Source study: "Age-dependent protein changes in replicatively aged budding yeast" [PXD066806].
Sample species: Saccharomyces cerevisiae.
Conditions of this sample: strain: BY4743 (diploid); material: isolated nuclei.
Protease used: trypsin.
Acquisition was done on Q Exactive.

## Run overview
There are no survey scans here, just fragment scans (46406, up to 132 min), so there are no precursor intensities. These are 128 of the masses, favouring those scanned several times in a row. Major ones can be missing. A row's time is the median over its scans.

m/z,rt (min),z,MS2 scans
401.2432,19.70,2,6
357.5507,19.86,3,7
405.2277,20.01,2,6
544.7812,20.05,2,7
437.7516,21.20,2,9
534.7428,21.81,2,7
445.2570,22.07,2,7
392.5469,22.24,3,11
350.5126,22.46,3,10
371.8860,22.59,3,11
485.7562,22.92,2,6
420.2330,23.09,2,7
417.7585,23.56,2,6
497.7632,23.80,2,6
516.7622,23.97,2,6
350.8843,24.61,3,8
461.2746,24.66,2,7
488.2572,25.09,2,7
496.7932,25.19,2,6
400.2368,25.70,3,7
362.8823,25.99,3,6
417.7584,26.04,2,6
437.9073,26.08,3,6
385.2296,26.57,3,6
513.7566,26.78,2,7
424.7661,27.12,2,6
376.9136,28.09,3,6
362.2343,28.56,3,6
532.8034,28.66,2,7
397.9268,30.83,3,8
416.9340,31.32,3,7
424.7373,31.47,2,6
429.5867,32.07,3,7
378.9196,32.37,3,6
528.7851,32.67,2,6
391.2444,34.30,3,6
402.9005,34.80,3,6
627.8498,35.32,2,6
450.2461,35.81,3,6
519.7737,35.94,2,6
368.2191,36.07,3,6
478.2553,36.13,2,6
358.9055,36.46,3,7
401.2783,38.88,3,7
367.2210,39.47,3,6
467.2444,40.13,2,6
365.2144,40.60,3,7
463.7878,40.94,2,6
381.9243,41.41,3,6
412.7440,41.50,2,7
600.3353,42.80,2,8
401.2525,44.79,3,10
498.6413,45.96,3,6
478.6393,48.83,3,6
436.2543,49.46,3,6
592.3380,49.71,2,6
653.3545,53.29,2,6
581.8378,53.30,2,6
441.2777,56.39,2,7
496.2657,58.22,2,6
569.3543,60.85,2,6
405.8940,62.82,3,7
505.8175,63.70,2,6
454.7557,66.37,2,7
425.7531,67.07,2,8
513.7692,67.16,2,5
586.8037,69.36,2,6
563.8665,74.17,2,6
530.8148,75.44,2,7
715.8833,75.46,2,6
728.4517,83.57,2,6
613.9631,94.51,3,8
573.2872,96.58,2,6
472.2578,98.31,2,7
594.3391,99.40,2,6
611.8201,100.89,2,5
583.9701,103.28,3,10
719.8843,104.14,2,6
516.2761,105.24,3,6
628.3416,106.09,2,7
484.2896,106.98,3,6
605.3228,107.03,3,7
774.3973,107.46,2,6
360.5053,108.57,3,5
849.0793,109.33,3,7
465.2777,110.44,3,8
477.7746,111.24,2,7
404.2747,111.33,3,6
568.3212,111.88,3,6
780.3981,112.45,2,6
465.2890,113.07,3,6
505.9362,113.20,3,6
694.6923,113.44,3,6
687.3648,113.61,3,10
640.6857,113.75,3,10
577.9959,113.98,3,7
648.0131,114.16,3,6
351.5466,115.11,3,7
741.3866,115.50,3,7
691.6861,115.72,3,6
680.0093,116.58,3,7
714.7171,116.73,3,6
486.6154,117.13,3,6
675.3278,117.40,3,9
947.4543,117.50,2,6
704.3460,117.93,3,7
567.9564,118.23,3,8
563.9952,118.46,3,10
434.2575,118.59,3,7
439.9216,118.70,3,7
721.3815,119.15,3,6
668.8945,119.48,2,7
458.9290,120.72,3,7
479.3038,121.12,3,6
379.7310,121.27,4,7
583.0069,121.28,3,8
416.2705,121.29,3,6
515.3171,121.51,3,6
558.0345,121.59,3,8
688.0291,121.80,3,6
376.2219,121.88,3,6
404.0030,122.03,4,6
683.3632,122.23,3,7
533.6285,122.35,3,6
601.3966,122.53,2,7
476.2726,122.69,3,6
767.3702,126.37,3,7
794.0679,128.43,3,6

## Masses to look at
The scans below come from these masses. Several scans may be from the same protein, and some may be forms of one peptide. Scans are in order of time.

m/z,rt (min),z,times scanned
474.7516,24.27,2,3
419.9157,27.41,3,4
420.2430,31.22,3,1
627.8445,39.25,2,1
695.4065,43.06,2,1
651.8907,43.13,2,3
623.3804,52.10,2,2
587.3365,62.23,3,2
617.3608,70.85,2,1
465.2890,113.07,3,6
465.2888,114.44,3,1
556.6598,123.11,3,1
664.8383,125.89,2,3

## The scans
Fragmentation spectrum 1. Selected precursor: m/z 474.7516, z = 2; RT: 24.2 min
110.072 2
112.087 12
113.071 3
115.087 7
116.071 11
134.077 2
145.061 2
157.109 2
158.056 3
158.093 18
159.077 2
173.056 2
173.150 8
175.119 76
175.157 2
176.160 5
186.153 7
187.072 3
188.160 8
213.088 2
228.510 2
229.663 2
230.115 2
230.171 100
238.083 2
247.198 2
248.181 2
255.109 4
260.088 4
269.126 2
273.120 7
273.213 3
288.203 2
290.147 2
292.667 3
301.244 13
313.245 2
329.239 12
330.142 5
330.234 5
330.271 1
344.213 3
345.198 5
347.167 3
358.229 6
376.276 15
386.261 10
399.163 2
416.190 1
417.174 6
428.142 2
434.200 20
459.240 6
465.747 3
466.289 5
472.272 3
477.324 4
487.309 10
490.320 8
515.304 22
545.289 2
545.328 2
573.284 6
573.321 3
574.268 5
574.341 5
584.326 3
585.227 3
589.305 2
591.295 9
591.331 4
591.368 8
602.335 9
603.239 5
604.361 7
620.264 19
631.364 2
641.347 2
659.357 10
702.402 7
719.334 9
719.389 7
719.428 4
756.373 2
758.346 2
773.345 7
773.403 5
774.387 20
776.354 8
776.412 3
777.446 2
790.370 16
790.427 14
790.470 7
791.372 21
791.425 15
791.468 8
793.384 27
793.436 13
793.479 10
Interpretation: [TMT6plex]-VGESGDR
Conf.: secure
From: Large ribosomal subunit protein uL5A (RPL11A, P0C0W9) (or a close relative)
Fragment annotation: 112.087 (immonium R-NH3), 157.109 (y1-H2O), 158.093 (y1-NH3), 175.119 (y1), 230.171 (whole tag), 260.088 (internal SGD), 273.120 (y2-NH3), 290.147 (y2), 301.244 (a1), 329.239 (b1), 330.142 (y3-NH3), 347.167 (y3), 386.261 (b2), 416.190 (y4-H2O), 417.174 (y4-NH3), 434.200 (y4), 465.747 (precursor-H2O 2+), 487.309 (a3), 515.304 (b3), 574.341 (a4), 584.326 (b4-H2O), 602.335 (b4), 603.239 (y6-NH3), 620.264 (y6), 631.364 (a5), 641.347 (b5-H2O), 659.357 (b5), 756.373 (b6-H2O), 774.387 (b6)

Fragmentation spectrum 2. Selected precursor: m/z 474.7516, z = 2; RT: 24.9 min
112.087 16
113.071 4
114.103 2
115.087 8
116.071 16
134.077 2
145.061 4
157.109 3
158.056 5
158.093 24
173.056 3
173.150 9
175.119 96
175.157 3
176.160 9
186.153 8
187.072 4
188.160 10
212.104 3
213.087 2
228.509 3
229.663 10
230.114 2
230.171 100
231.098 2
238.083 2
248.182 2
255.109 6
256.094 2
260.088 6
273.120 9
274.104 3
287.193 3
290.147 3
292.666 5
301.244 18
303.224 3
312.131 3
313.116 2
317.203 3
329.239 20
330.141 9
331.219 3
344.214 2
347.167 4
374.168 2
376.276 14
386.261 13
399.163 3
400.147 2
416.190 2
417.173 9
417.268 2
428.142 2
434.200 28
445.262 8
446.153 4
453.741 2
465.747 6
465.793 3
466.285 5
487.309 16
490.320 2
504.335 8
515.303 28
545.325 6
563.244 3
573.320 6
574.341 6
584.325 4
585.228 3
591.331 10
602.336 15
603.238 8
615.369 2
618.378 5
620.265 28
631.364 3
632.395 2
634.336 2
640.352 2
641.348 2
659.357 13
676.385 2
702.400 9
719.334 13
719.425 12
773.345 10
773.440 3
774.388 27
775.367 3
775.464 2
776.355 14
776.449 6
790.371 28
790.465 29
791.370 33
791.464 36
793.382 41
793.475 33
Same precursor as scan 1. The peaks in common include that scan's b4, b5, b6, y1, y2, y3, y4 and y6.
Interpretation: [TMT6plex]-VGESGDR
Conf.: secure
From: Large ribosomal subunit protein uL5A (RPL11A, P0C0W9) (or a close relative)
Fragment annotation: 112.087 (immonium R-NH3), 157.109 (y1-H2O), 158.093 (y1-NH3), 175.119 (y1), 230.171 (whole tag), 256.094 (internal GES-H2O), 260.088 (internal SGD), 273.120 (y2-NH3), 274.104 (internal GES), 290.147 (y2), 301.244 (a1), 329.239 (b1), 330.141 (y3-NH3), 347.167 (y3), 386.261 (b2), 416.190 (y4-H2O), 417.173 (y4-NH3), 434.200 (y4), 465.747 (precursor-H2O 2+), 487.309 (a3), 515.303 (b3), 563.244 (y5), 574.341 (a4), 584.325 (b4-H2O), 602.336 (b4), 603.238 (y6-NH3), 620.265 (y6), 631.364 (a5), 641.348 (b5-H2O), 659.357 (b5), 774.388 (b6)

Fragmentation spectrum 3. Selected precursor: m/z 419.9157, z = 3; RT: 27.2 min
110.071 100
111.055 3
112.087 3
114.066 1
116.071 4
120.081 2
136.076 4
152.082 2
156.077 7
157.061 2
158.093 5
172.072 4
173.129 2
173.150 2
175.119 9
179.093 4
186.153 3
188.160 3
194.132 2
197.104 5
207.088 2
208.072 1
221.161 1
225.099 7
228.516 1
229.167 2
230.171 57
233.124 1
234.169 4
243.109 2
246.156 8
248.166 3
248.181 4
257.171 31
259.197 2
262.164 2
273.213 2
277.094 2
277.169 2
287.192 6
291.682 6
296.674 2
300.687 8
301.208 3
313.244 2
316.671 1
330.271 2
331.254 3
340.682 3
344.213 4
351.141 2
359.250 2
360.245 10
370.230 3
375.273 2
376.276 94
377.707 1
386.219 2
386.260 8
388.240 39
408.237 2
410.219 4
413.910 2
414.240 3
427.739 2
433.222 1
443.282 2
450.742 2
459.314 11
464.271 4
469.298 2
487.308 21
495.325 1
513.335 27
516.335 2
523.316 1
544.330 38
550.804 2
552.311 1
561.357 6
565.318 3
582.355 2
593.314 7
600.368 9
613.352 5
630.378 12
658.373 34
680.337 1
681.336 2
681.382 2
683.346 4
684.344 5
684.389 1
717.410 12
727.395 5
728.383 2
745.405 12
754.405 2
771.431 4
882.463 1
Interpretation: [TMT6plex]-GTVGNSHK[TMT6plex]
Conf.: secure
From: Large ribosomal subunit protein uL5A (RPL11A, P0C0W9) (or a close relative)
Fragment annotation: 110.071 (immonium H), 172.072 (internal GN), 197.104 (internal SH-CO), 207.088 (internal SH-H2O), 225.099 (internal SH), 230.171 (whole tag), 257.171 (y2 2+), 259.197 (a1), 287.192 (b1), 291.682 (y3-H2O 2+), 300.687 (y3 2+), 359.250 (y1-NH3), 360.245 (a2), 370.230 (b2-H2O), 376.276 (y1), 377.707 (y5-NH3 2+), 386.219 (y5 2+), 388.240 (b2), 413.910 (precursor-H2O 3+), 414.240 (precursor-NH3 3+), 433.222 (b7-NH3 2+), 459.314 (a3), 469.298 (b3-H2O), 487.308 (b3), 495.325 (y2-H2O), 513.335 (y2), 516.335 (a4), 544.330 (b4), 582.355 (y3-H2O), 600.368 (y3), 630.378 (a5), 658.373 (b5), 717.410 (a6), 727.395 (b6-H2O), 728.383 (b6-NH3), 745.405 (b6), 754.405 (y5-NH3), 771.431 (y5), 882.463 (b7)

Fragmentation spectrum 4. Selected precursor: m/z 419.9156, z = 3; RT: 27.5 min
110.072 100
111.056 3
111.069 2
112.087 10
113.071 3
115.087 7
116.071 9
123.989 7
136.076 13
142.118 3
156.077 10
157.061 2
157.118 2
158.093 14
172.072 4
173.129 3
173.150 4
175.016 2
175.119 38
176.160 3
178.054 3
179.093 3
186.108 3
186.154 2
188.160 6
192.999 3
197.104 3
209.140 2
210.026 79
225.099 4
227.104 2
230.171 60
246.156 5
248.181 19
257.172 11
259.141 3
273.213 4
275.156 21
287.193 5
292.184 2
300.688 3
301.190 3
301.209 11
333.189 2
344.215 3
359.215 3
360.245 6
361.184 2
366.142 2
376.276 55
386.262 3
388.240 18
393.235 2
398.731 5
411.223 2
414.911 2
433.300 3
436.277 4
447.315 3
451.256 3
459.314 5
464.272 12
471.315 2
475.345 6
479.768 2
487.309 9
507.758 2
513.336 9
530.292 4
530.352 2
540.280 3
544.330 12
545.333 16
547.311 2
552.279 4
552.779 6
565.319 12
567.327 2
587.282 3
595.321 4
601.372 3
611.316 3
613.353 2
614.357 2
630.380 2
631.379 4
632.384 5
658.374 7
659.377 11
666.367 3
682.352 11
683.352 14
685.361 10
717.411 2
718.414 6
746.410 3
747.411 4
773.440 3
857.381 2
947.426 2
Same precursor as scan 3 and at about the same time. Recurring here: that scan's b2, b3, b4, b5, y1, y2, y2 2+ and y3 2+.
Interpretation: [TMT6plex]-GTVGNSHK[TMT6plex]
Conf.: secure
From: Large ribosomal subunit protein uL5A (RPL11A, P0C0W9) (or a close relative)
Fragment annotation: 110.072 (immonium H), 230.171 (whole tag), 257.172 (y2 2+), 287.193 (b1), 300.688 (y3 2+), 360.245 (a2), 376.276 (y1), 388.240 (b2), 459.314 (a3), 487.309 (b3), 513.336 (y2), 544.330 (b4), 630.380 (a5), 658.374 (b5)

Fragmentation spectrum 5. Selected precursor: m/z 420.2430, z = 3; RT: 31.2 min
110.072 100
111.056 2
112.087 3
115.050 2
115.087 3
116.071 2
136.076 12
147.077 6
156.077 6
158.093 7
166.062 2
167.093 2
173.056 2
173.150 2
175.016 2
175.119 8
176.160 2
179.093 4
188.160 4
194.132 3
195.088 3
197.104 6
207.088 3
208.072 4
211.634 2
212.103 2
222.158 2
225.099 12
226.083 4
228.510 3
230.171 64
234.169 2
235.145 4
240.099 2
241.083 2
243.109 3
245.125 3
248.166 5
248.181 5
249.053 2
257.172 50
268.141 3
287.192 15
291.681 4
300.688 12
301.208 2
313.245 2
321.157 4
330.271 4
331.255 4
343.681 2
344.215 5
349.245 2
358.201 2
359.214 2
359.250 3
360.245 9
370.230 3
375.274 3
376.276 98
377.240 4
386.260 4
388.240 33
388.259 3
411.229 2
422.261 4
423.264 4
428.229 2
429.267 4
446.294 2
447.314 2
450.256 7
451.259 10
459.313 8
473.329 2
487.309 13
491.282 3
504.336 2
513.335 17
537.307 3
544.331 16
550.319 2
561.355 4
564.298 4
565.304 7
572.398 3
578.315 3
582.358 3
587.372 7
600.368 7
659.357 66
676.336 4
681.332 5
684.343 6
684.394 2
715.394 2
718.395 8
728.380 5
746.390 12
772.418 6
Relative to scan 3, the neutral mass is about 0.98 Da heavier. Recurring here: scan 3's b2, b3, b4, y1, y2, y2 2+, y3 and y3 2+. Shifted by that mass: that scan's b5 to 659.357, b6 to 746.390, y5 to 772.418.
Interpretation: [TMT6plex]-GTVGN[Deamidated]SHK[TMT6plex]
Conf.: secure
From: Large ribosomal subunit protein uL5A (RPL11A, P0C0W9) (or a close relative)
Fragment annotation: 110.072 (immonium H), 173.056 (internal GN[Deamidated]), 197.104 (internal SH-CO), 207.088 (internal SH-H2O), 225.099 (internal SH), 230.171 (whole tag), 257.172 (y2 2+), 287.192 (b1), 291.681 (y3-H2O 2+), 300.688 (y3 2+), 358.201 (y4 2+), 359.250 (y1-NH3), 360.245 (a2), 370.230 (b2-H2O), 376.276 (y1), 388.240 (b2), 459.313 (a3), 487.309 (b3), 513.335 (y2), 544.331 (b4), 582.358 (y3-H2O), 600.368 (y3), 659.357 (b5), 715.394 (y4), 718.395 (a6), 728.380 (b6-H2O), 746.390 (b6), 772.418 (y5)

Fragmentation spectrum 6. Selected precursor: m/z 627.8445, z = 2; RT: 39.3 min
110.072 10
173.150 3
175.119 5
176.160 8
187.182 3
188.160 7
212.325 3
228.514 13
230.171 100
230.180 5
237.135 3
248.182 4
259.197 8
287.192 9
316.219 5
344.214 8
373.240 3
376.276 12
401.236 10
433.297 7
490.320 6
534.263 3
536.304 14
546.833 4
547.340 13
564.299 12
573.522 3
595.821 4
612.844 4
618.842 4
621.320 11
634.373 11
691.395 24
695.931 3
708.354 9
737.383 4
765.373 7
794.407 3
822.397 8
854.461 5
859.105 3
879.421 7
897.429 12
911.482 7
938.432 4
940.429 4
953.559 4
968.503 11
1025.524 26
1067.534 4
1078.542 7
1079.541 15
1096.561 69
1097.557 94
Interpretation: [TMT6plex]-GGGYGSGGGK[TMT6plex]
Conf.: secure
From: Keratin, type II cytoskeletal 2 epidermal (KRT2, P35908, Homo sapiens) (or a close relative), a common contaminant
Fragment annotation: 230.171 (whole tag), 259.197 (a1), 287.192 (b1), 316.219 (a2), 344.214 (b2), 373.240 (a3), 376.276 (y1), 401.236 (b3), 433.297 (y2), 490.320 (y3), 536.304 (a4), 547.340 (y4), 564.299 (b4), 618.842 (precursor-H2O 2+), 621.320 (b5), 634.373 (y5), 691.395 (y6), 708.354 (b6), 737.383 (a7), 765.373 (b7), 822.397 (b8), 854.461 (y7), 879.421 (b9), 911.482 (y8), 968.503 (y9)

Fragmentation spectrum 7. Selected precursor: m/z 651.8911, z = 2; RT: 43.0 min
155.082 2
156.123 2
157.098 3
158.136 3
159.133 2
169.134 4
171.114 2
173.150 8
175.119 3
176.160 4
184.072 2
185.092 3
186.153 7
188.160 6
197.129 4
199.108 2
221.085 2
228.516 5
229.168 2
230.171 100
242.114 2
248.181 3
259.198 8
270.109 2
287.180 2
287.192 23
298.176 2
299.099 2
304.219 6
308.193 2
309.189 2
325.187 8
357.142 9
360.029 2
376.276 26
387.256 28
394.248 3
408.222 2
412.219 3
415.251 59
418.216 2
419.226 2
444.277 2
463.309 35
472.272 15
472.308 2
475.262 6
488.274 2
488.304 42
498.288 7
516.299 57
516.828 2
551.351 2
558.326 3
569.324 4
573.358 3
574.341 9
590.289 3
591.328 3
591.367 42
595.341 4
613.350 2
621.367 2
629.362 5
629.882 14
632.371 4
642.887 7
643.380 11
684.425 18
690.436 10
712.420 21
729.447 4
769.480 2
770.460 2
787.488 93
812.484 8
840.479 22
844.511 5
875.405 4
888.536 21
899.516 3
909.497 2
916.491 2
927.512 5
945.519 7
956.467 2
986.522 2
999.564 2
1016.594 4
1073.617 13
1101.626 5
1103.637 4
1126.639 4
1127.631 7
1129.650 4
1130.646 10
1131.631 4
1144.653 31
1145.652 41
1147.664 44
Interpretation: [TMT6plex]-GQTPVQSK[TMT6plex]
Conf.: secure
From: Large ribosomal subunit protein uL5A (RPL11A, P0C0W9) (or a close relative)
Fragment annotation: 169.134 (internal PV-CO), 171.114 (internal TP-CO), 197.129 (internal PV), 199.108 (internal TP), 230.171 (whole tag), 259.198 (a1), 287.192 (b1), 298.176 (internal TPV), 325.187 (internal PVQ), 376.276 (y1), 387.256 (a2), 394.248 (y5 2+), 412.219 (internal PVQS), 415.251 (b2), 463.309 (y2), 488.304 (a3), 498.288 (b3-H2O), 516.299 (b3), 573.358 (y3-H2O), 574.341 (y3-NH3), 591.367 (y3), 595.341 (b4-H2O), 613.350 (b4), 642.887 (precursor-H2O 2+), 643.380 (precursor-NH3 2+), 684.425 (a5), 690.436 (y4), 712.420 (b5), 769.480 (y5-H2O), 770.460 (y5-NH3), 787.488 (y5), 812.484 (a6), 840.479 (b6), 888.536 (y6), 899.516 (a7), 909.497 (b7-H2O), 927.512 (b7), 999.564 (y7-NH3), 1016.594 (y7)

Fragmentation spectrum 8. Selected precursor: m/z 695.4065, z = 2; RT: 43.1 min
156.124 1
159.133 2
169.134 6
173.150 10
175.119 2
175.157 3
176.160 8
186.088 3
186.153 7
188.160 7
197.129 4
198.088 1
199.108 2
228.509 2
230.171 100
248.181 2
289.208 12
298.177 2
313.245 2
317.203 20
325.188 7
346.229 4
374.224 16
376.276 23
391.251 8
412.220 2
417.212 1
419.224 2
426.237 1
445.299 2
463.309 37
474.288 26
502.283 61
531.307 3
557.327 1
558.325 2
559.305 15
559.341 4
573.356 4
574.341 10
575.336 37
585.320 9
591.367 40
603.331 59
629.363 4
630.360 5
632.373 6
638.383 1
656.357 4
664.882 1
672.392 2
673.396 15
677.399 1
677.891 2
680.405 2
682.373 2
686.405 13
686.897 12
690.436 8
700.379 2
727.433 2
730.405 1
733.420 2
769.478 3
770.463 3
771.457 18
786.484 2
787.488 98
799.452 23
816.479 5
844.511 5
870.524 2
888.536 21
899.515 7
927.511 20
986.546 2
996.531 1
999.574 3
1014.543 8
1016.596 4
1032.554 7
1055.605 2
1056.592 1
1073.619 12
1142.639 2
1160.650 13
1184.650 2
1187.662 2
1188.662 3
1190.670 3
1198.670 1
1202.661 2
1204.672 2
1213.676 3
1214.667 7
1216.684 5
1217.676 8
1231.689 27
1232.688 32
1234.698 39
Relative to scan 7, this peptide measures about 87.03 Da heavier. Shared peaks include that scan's y1, y2, y3, y4, y5, y6 and y7. Moved by the same mass: scan 7's b1 to 374.224 (b2 here), b2 to 502.283 (b3 here), b3 to 603.331 (b4 here), b4 to 700.379 (b5 here), b5 to 799.452 (b6 here).
Interpretation: [TMT6plex]-SGQTPVQSK[TMT6plex]
Conf.: secure
From: Large ribosomal subunit protein uL5A (RPL11A, P0C0W9) (or a close relative)
Fragment annotation: 169.134 (internal PV-CO), 186.088 (internal GQ), 197.129 (internal PV), 199.108 (internal TP), 230.171 (whole tag), 289.208 (a1), 298.177 (internal TPV), 317.203 (b1), 325.188 (internal PVQ), 346.229 (a2), 374.224 (b2), 376.276 (y1), 412.220 (internal PVQS), 426.237 (internal QTPV), 445.299 (y2-H2O), 463.309 (y2), 474.288 (a3), 502.283 (b3), 573.356 (y3-H2O), 574.341 (y3-NH3), 575.336 (a4), 585.320 (b4-H2O), 591.367 (y3), 603.331 (b4), 672.392 (a5), 682.373 (b5-H2O), 686.405 (precursor-H2O 2+), 686.897 (precursor-NH3 2+), 690.436 (y4), 700.379 (b5), 769.478 (y5-H2O), 770.463 (y5-NH3), 771.457 (a6), 787.488 (y5), 799.452 (b6), 870.524 (y6-H2O), 888.536 (y6), 899.515 (a7), 927.511 (b7), 986.546 (a8), 996.531 (b8-H2O), 999.574 (y7-NH3), 1014.543 (b8), 1016.596 (y7), 1055.605 (y8-H2O), 1056.592 (y8-NH3), 1073.619 (y8)

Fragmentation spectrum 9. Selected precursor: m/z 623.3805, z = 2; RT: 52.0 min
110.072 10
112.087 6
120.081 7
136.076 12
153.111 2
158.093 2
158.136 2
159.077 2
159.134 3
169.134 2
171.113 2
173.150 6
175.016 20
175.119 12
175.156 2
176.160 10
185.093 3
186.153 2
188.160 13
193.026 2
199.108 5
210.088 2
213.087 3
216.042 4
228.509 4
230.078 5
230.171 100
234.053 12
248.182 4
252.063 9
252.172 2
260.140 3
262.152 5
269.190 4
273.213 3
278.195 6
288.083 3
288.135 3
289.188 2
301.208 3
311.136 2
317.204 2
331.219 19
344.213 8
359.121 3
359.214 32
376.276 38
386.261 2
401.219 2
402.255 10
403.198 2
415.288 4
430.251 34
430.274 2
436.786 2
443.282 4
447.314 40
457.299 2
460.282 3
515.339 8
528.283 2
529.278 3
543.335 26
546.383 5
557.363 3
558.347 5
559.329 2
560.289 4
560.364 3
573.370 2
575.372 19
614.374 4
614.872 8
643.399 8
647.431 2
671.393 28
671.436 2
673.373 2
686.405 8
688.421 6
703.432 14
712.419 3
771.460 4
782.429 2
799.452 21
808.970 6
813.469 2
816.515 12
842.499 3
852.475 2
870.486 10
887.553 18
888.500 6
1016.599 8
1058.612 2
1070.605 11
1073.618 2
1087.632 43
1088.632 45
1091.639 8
Interpretation: [TMT6plex]-EALQQAK[TMT6plex]
Conf.: secure
From: Keratin, type II cytoskeletal 2 epidermal (KRT2, P35908, Homo sapiens) (or a close relative), a common contaminant
Fragment annotation: 230.171 (whole tag), 331.219 (a1), 359.214 (b1), 376.276 (y1), 402.255 (a2), 430.251 (b2), 447.314 (y2), 515.339 (a3), 543.335 (b3), 557.363 (y3-H2O), 558.347 (y3-NH3), 575.372 (y3), 614.374 (precursor-H2O 2+), 614.872 (precursor-NH3 2+), 643.399 (a4), 671.393 (b4), 686.405 (y4-NH3), 703.432 (y4), 771.460 (a5), 782.429 (b5-NH3), 799.452 (b5), 816.515 (y5), 842.499 (a6), 852.475 (b6-H2O), 870.486 (b6), 887.553 (y6)

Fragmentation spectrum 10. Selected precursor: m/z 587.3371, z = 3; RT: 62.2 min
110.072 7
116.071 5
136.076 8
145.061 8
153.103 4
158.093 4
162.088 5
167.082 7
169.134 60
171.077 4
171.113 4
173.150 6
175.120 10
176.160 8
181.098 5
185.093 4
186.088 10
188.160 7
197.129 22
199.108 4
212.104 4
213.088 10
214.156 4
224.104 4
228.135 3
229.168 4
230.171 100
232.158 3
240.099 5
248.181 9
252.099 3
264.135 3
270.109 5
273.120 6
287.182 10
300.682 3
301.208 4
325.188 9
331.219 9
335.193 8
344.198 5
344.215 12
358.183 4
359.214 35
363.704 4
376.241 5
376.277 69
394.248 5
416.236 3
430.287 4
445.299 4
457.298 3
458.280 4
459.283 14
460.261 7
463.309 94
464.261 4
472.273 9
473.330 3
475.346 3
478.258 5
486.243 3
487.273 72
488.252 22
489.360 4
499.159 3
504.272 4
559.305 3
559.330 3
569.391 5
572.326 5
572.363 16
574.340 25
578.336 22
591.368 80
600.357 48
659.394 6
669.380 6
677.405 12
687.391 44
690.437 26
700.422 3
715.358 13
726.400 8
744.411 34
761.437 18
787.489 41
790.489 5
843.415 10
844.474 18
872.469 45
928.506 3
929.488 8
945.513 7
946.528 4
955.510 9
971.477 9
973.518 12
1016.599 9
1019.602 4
Compared with scan 8, this peptide measures about 370.19 Da heavier. The peaks in common include that scan's y1, y2, y3, y4, y5 and y7. Moved by the same mass: scan 8's b1 to 687.391 (b4 here), b2 to 744.411 (b5 here), b3 to 872.469 (b6 here), b4 to 973.518 (b7 here).
Interpretation: [TMT6plex]-EQLSGQTPVQSK[TMT6plex]
Conf.: secure
From: Large ribosomal subunit protein uL5A (RPL11A, P0C0W9) (or a close relative)
Fragment annotation: 145.061 (internal SG), 158.093 (internal GQ-CO), 169.134 (internal PV-CO), 171.113 (internal TP-CO), 181.098 (internal TP-H2O), 186.088 (internal GQ), 197.129 (internal PV), 199.108 (internal TP), 228.135 (internal VQ), 230.171 (whole tag), 232.158 (y2 2+), 273.120 (internal SGQ), 287.182 (y3-H2O 2+), 325.188 (internal PVQ), 331.219 (a1), 359.214 (b1), 376.277 (y1), 394.248 (y5 2+), 445.299 (y2-H2O), 459.283 (a2), 463.309 (y2), 487.273 (b2), 572.363 (a3), 574.340 (y3-NH3), 591.368 (y3), 600.357 (b3), 659.394 (a4), 669.380 (b4-H2O), 687.391 (b4), 690.437 (y4), 726.400 (b5-H2O), 744.411 (b5), 787.489 (y5), 844.474 (a6), 872.469 (b6), 955.510 (b7-H2O), 973.518 (b7), 1016.599 (y7)

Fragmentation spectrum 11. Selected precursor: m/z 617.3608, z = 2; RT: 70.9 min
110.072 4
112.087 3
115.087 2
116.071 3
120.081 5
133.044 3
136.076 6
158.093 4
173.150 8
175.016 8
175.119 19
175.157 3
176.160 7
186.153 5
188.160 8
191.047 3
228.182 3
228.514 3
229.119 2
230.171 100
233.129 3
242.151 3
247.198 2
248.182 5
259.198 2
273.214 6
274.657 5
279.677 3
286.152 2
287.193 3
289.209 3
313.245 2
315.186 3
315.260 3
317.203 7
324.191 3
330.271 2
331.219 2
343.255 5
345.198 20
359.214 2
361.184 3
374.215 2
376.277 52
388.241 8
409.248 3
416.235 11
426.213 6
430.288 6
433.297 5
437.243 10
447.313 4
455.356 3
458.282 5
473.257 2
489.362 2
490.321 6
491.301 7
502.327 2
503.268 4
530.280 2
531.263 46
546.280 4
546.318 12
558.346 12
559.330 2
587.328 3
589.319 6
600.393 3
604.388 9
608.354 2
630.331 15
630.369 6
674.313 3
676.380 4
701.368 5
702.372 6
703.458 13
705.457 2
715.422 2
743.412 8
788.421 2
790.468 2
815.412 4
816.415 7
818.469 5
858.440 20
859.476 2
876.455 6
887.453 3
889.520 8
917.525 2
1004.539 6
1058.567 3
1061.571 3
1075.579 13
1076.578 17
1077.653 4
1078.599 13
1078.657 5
Interpretation: [TMT6plex]-DADVLDK[TMT6plex]
Conf.: secure
From: Large ribosomal subunit protein uL5A (RPL11A, P0C0W9) (or a close relative)
Fragment annotation: 230.171 (whole tag), 317.203 (a1), 345.198 (b1), 376.277 (y1), 388.241 (a2), 416.235 (b2), 491.301 (y2), 503.268 (a3), 531.263 (b3), 604.388 (y3), 608.354 (precursor-H2O 2+), 630.331 (b4), 703.458 (y4), 715.422 (a5), 743.412 (b5), 858.440 (b6), 889.520 (y6)

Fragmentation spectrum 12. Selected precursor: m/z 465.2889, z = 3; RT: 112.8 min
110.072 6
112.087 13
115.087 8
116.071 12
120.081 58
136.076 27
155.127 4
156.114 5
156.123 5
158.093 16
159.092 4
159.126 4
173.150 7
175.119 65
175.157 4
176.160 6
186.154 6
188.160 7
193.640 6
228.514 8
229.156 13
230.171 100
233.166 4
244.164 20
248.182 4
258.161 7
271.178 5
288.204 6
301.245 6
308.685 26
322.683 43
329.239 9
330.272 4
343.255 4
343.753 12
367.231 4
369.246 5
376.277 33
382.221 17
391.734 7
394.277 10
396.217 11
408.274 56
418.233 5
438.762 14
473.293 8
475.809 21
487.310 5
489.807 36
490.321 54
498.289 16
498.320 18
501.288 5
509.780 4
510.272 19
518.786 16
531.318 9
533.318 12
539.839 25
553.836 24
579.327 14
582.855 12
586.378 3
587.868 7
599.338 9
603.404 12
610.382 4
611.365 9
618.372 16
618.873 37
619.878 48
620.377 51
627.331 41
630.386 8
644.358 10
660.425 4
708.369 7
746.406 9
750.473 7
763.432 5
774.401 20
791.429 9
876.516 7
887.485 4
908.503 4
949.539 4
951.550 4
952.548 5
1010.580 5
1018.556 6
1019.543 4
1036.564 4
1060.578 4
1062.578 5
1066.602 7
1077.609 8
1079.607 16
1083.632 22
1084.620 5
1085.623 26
Interpretation: [TMT6plex]-VK[TMT6plex]EYQLR
Conf.: secure
From: Large ribosomal subunit protein uL5A (RPL11A, P0C0W9) (or a close relative)
Fragment annotation: 112.087 (immonium R-NH3), 136.076 (immonium Y), 158.093 (y1-NH3), 175.119 (y1), 230.171 (whole tag), 271.178 (y2-NH3), 288.204 (y2), 301.245 (a1), 329.239 (b1), 343.753 (b2 2+), 408.274 (b3 2+), 489.807 (b4 2+), 533.318 (y6 2+), 553.836 (b5 2+), 579.327 (y4), 610.382 (b6 2+), 708.369 (y5)

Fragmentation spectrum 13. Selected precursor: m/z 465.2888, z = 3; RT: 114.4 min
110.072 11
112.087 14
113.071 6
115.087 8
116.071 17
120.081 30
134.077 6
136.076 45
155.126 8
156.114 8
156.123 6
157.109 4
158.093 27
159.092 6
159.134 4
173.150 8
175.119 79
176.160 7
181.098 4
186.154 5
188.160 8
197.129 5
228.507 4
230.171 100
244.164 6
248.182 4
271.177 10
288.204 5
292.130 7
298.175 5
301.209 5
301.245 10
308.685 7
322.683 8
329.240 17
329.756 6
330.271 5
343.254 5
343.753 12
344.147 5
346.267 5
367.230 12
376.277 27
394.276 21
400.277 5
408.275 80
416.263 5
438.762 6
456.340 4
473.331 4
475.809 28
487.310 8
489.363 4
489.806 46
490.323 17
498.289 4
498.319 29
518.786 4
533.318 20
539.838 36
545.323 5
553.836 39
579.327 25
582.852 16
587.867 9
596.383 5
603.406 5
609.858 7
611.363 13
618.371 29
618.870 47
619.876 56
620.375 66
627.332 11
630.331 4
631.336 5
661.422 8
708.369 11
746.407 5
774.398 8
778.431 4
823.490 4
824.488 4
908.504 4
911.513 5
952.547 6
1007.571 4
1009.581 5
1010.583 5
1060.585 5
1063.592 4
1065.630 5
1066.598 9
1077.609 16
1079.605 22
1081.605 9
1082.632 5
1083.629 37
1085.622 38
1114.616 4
Same precursor as scan 12, but 2 min later. The peaks in common include scan 12's b3 2+, b4 2+, b5 2+, y1, y2, y4, y5 and y6 2+.
Interpretation: [TMT6plex]-VK[TMT6plex]EYQLR
Conf.: secure
From: Large ribosomal subunit protein uL5A (RPL11A, P0C0W9) (or a close relative)
Fragment annotation: 112.087 (immonium R-NH3), 136.076 (immonium Y), 157.109 (y1-H2O), 158.093 (y1-NH3), 175.119 (y1), 230.171 (whole tag), 271.177 (y2-NH3), 288.204 (y2), 301.245 (a1), 329.240 (b1), 343.753 (b2 2+), 408.275 (b3 2+), 416.263 (y3), 489.806 (b4 2+), 533.318 (y6 2+), 545.323 (b5-NH3 2+), 553.836 (b5 2+), 579.327 (y4), 708.369 (y5), 778.431 (internal K[TMT6plex]EYQ), 1065.630 (y6)

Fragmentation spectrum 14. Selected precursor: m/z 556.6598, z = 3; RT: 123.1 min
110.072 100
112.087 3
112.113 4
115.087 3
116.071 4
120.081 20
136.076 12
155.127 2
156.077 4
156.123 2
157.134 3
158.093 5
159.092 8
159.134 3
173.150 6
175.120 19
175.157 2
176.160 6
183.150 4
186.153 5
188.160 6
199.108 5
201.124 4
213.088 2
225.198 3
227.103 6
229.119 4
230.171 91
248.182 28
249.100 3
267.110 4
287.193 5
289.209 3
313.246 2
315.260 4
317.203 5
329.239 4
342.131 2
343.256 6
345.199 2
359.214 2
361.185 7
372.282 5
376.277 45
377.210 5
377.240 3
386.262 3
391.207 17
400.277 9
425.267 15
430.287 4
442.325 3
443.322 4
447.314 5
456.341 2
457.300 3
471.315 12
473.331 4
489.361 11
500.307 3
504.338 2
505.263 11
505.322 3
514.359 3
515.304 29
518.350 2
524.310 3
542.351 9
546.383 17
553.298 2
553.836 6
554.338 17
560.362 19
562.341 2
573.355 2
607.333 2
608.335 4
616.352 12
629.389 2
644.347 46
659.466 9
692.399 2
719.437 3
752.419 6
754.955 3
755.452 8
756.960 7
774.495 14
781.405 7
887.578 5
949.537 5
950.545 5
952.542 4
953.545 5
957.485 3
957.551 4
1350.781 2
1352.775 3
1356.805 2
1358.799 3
Interpretation: [TMT6plex]-GIDEHIDLGIK[TMT6plex]
Conf.: secure
From: Large ribosomal subunit protein uL5A (RPL11A, P0C0W9) (or a close relative)
Fragment annotation: 110.072 (immonium H), 230.171 (whole tag), 287.193 (b1), 372.282 (a2), 376.277 (y1), 391.207 (b5 2+), 400.277 (b2), 489.361 (y2), 505.263 (b7 2+), 515.304 (b3), 546.383 (y3), 616.352 (a4), 644.347 (b4), 659.466 (y4), 774.495 (y5), 781.405 (b5), 887.578 (y6)

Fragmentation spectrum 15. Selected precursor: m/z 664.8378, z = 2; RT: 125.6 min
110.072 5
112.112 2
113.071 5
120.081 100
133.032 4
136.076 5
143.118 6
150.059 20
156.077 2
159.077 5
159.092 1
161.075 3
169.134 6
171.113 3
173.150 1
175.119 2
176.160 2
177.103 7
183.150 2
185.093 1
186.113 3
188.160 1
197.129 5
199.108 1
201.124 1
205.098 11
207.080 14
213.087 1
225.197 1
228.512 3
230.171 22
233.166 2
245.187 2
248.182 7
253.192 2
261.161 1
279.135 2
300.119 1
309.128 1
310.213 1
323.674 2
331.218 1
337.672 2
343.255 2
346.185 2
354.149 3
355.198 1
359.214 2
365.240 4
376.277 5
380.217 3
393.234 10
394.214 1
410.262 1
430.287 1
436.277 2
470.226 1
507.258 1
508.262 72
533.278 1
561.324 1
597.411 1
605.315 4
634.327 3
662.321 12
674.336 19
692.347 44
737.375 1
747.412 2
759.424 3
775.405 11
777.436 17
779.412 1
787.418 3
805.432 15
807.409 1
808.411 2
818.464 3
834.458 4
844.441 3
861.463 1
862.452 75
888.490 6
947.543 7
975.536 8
Interpretation: [TMT6plex]-YDPSIGIFGM
Conf.: secure
From: Large ribosomal subunit protein uL5A (RPL11A, P0C0W9) (or a close relative)
Fragment annotation: 120.081 (immonium F), 136.076 (immonium Y), 143.118 (internal IG-CO), 150.059 (y1), 171.113 (internal IG), 177.103 (internal FG-CO), 185.093 (internal PS), 201.124 (internal SI), 205.098 (internal FG), 207.080 (y2), 213.087 (internal DP), 230.171 (whole tag), 233.166 (internal IF-CO), 261.161 (internal IF), 300.119 (internal DPS), 354.149 (y3), 355.198 (internal PSIG), 365.240 (a1), 393.234 (b1), 508.262 (b2), 605.315 (b3), 674.336 (b4-H2O), 692.347 (b4), 777.436 (a5), 787.418 (b5-H2O), 805.432 (b5), 834.458 (a6), 844.441 (b6-H2O), 862.452 (b6), 947.543 (a7), 975.536 (b7)

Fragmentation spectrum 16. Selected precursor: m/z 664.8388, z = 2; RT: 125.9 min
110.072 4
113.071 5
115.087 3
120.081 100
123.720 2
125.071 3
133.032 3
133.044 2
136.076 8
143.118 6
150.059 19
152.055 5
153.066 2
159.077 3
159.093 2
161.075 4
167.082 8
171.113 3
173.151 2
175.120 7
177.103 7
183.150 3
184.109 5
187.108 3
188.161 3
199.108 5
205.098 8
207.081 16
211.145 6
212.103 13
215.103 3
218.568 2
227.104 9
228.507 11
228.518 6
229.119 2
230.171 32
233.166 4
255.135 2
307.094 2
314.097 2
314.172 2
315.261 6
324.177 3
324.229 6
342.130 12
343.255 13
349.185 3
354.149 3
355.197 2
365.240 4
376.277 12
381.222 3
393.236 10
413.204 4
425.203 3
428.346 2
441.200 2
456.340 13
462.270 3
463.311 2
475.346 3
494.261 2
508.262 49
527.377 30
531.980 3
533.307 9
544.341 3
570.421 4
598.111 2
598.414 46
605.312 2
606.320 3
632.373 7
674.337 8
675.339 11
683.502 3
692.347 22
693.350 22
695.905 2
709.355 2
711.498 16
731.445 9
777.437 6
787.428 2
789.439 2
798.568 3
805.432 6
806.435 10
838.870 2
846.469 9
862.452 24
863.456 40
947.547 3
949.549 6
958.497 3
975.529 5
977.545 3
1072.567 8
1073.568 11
The same precursor as scan 15 and at about the same time. The peaks in common include that scan's b3, b4, b5, b6, b7, y1, y2 and y3.
Interpretation: [TMT6plex]-YDPSIGIFGM
Conf.: secure
From: Large ribosomal subunit protein uL5A (RPL11A, P0C0W9) (or a close relative)
Fragment annotation: 120.081 (immonium F), 136.076 (immonium Y), 150.059 (y1), 207.081 (y2), 230.171 (whole tag), 354.149 (y3), 355.197 (internal PSIG), 365.240 (a1), 393.236 (b1), 413.204 (internal DPSI), 508.262 (b2), 605.312 (b3), 674.337 (b4-H2O), 692.347 (b4), 777.437 (a5), 787.428 (b5-H2O), 805.432 (b5), 862.452 (b6), 947.547 (a7), 975.529 (b7)

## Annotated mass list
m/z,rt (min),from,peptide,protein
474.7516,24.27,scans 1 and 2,[TMT6plex]-VGESGDR,RPL11A (or a close relative)
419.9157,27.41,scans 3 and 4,[TMT6plex]-GTVGNSHK[TMT6plex],RPL11A (or a close relative)
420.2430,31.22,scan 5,[TMT6plex]-GTVGN[Deamidated]SHK[TMT6plex],RPL11A (or a close relative)
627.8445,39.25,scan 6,[TMT6plex]-GGGYGSGGGK[TMT6plex],"KRT2 of Homo sapiens (or a close relative), a contaminant"
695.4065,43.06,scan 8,[TMT6plex]-SGQTPVQSK[TMT6plex],RPL11A (or a close relative)
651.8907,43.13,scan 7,[TMT6plex]-GQTPVQSK[TMT6plex],RPL11A (or a close relative)
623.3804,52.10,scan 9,[TMT6plex]-EALQQAK[TMT6plex],"KRT2 of Homo sapiens (or a close relative), a contaminant"
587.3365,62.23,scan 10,[TMT6plex]-EQLSGQTPVQSK[TMT6plex],RPL11A (or a close relative)
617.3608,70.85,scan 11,[TMT6plex]-DADVLDK[TMT6plex],RPL11A (or a close relative)
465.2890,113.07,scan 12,[TMT6plex]-VK[TMT6plex]EYQLR,RPL11A (or a close relative)
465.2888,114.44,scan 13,[TMT6plex]-VK[TMT6plex]EYQLR,RPL11A (or a close relative)
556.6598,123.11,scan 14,[TMT6plex]-GIDEHIDLGIK[TMT6plex],RPL11A (or a close relative)
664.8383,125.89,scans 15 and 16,[TMT6plex]-YDPSIGIFGM,RPL11A (or a close relative)

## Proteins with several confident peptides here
- Scans 1, 2, 3, 4, 5, 7, 8, 10, 11, 12, 13, 14, 15 and 16: 9 peptides of Large ribosomal subunit protein uL5A (RPL11A, P0C0W9). These scans cover residues 23-29, 38-49, 86-92, 105-125, 146-153 and 168-174 of its 174 residues. Each could also come from a close relative.
- Scans 6 and 9: 2 peptides of Keratin, type II cytoskeletal 2 epidermal (KRT2, P35908, Homo sapiens), a common contaminant. These scans cover residues 447-453 and 586-595 of its 639 residues.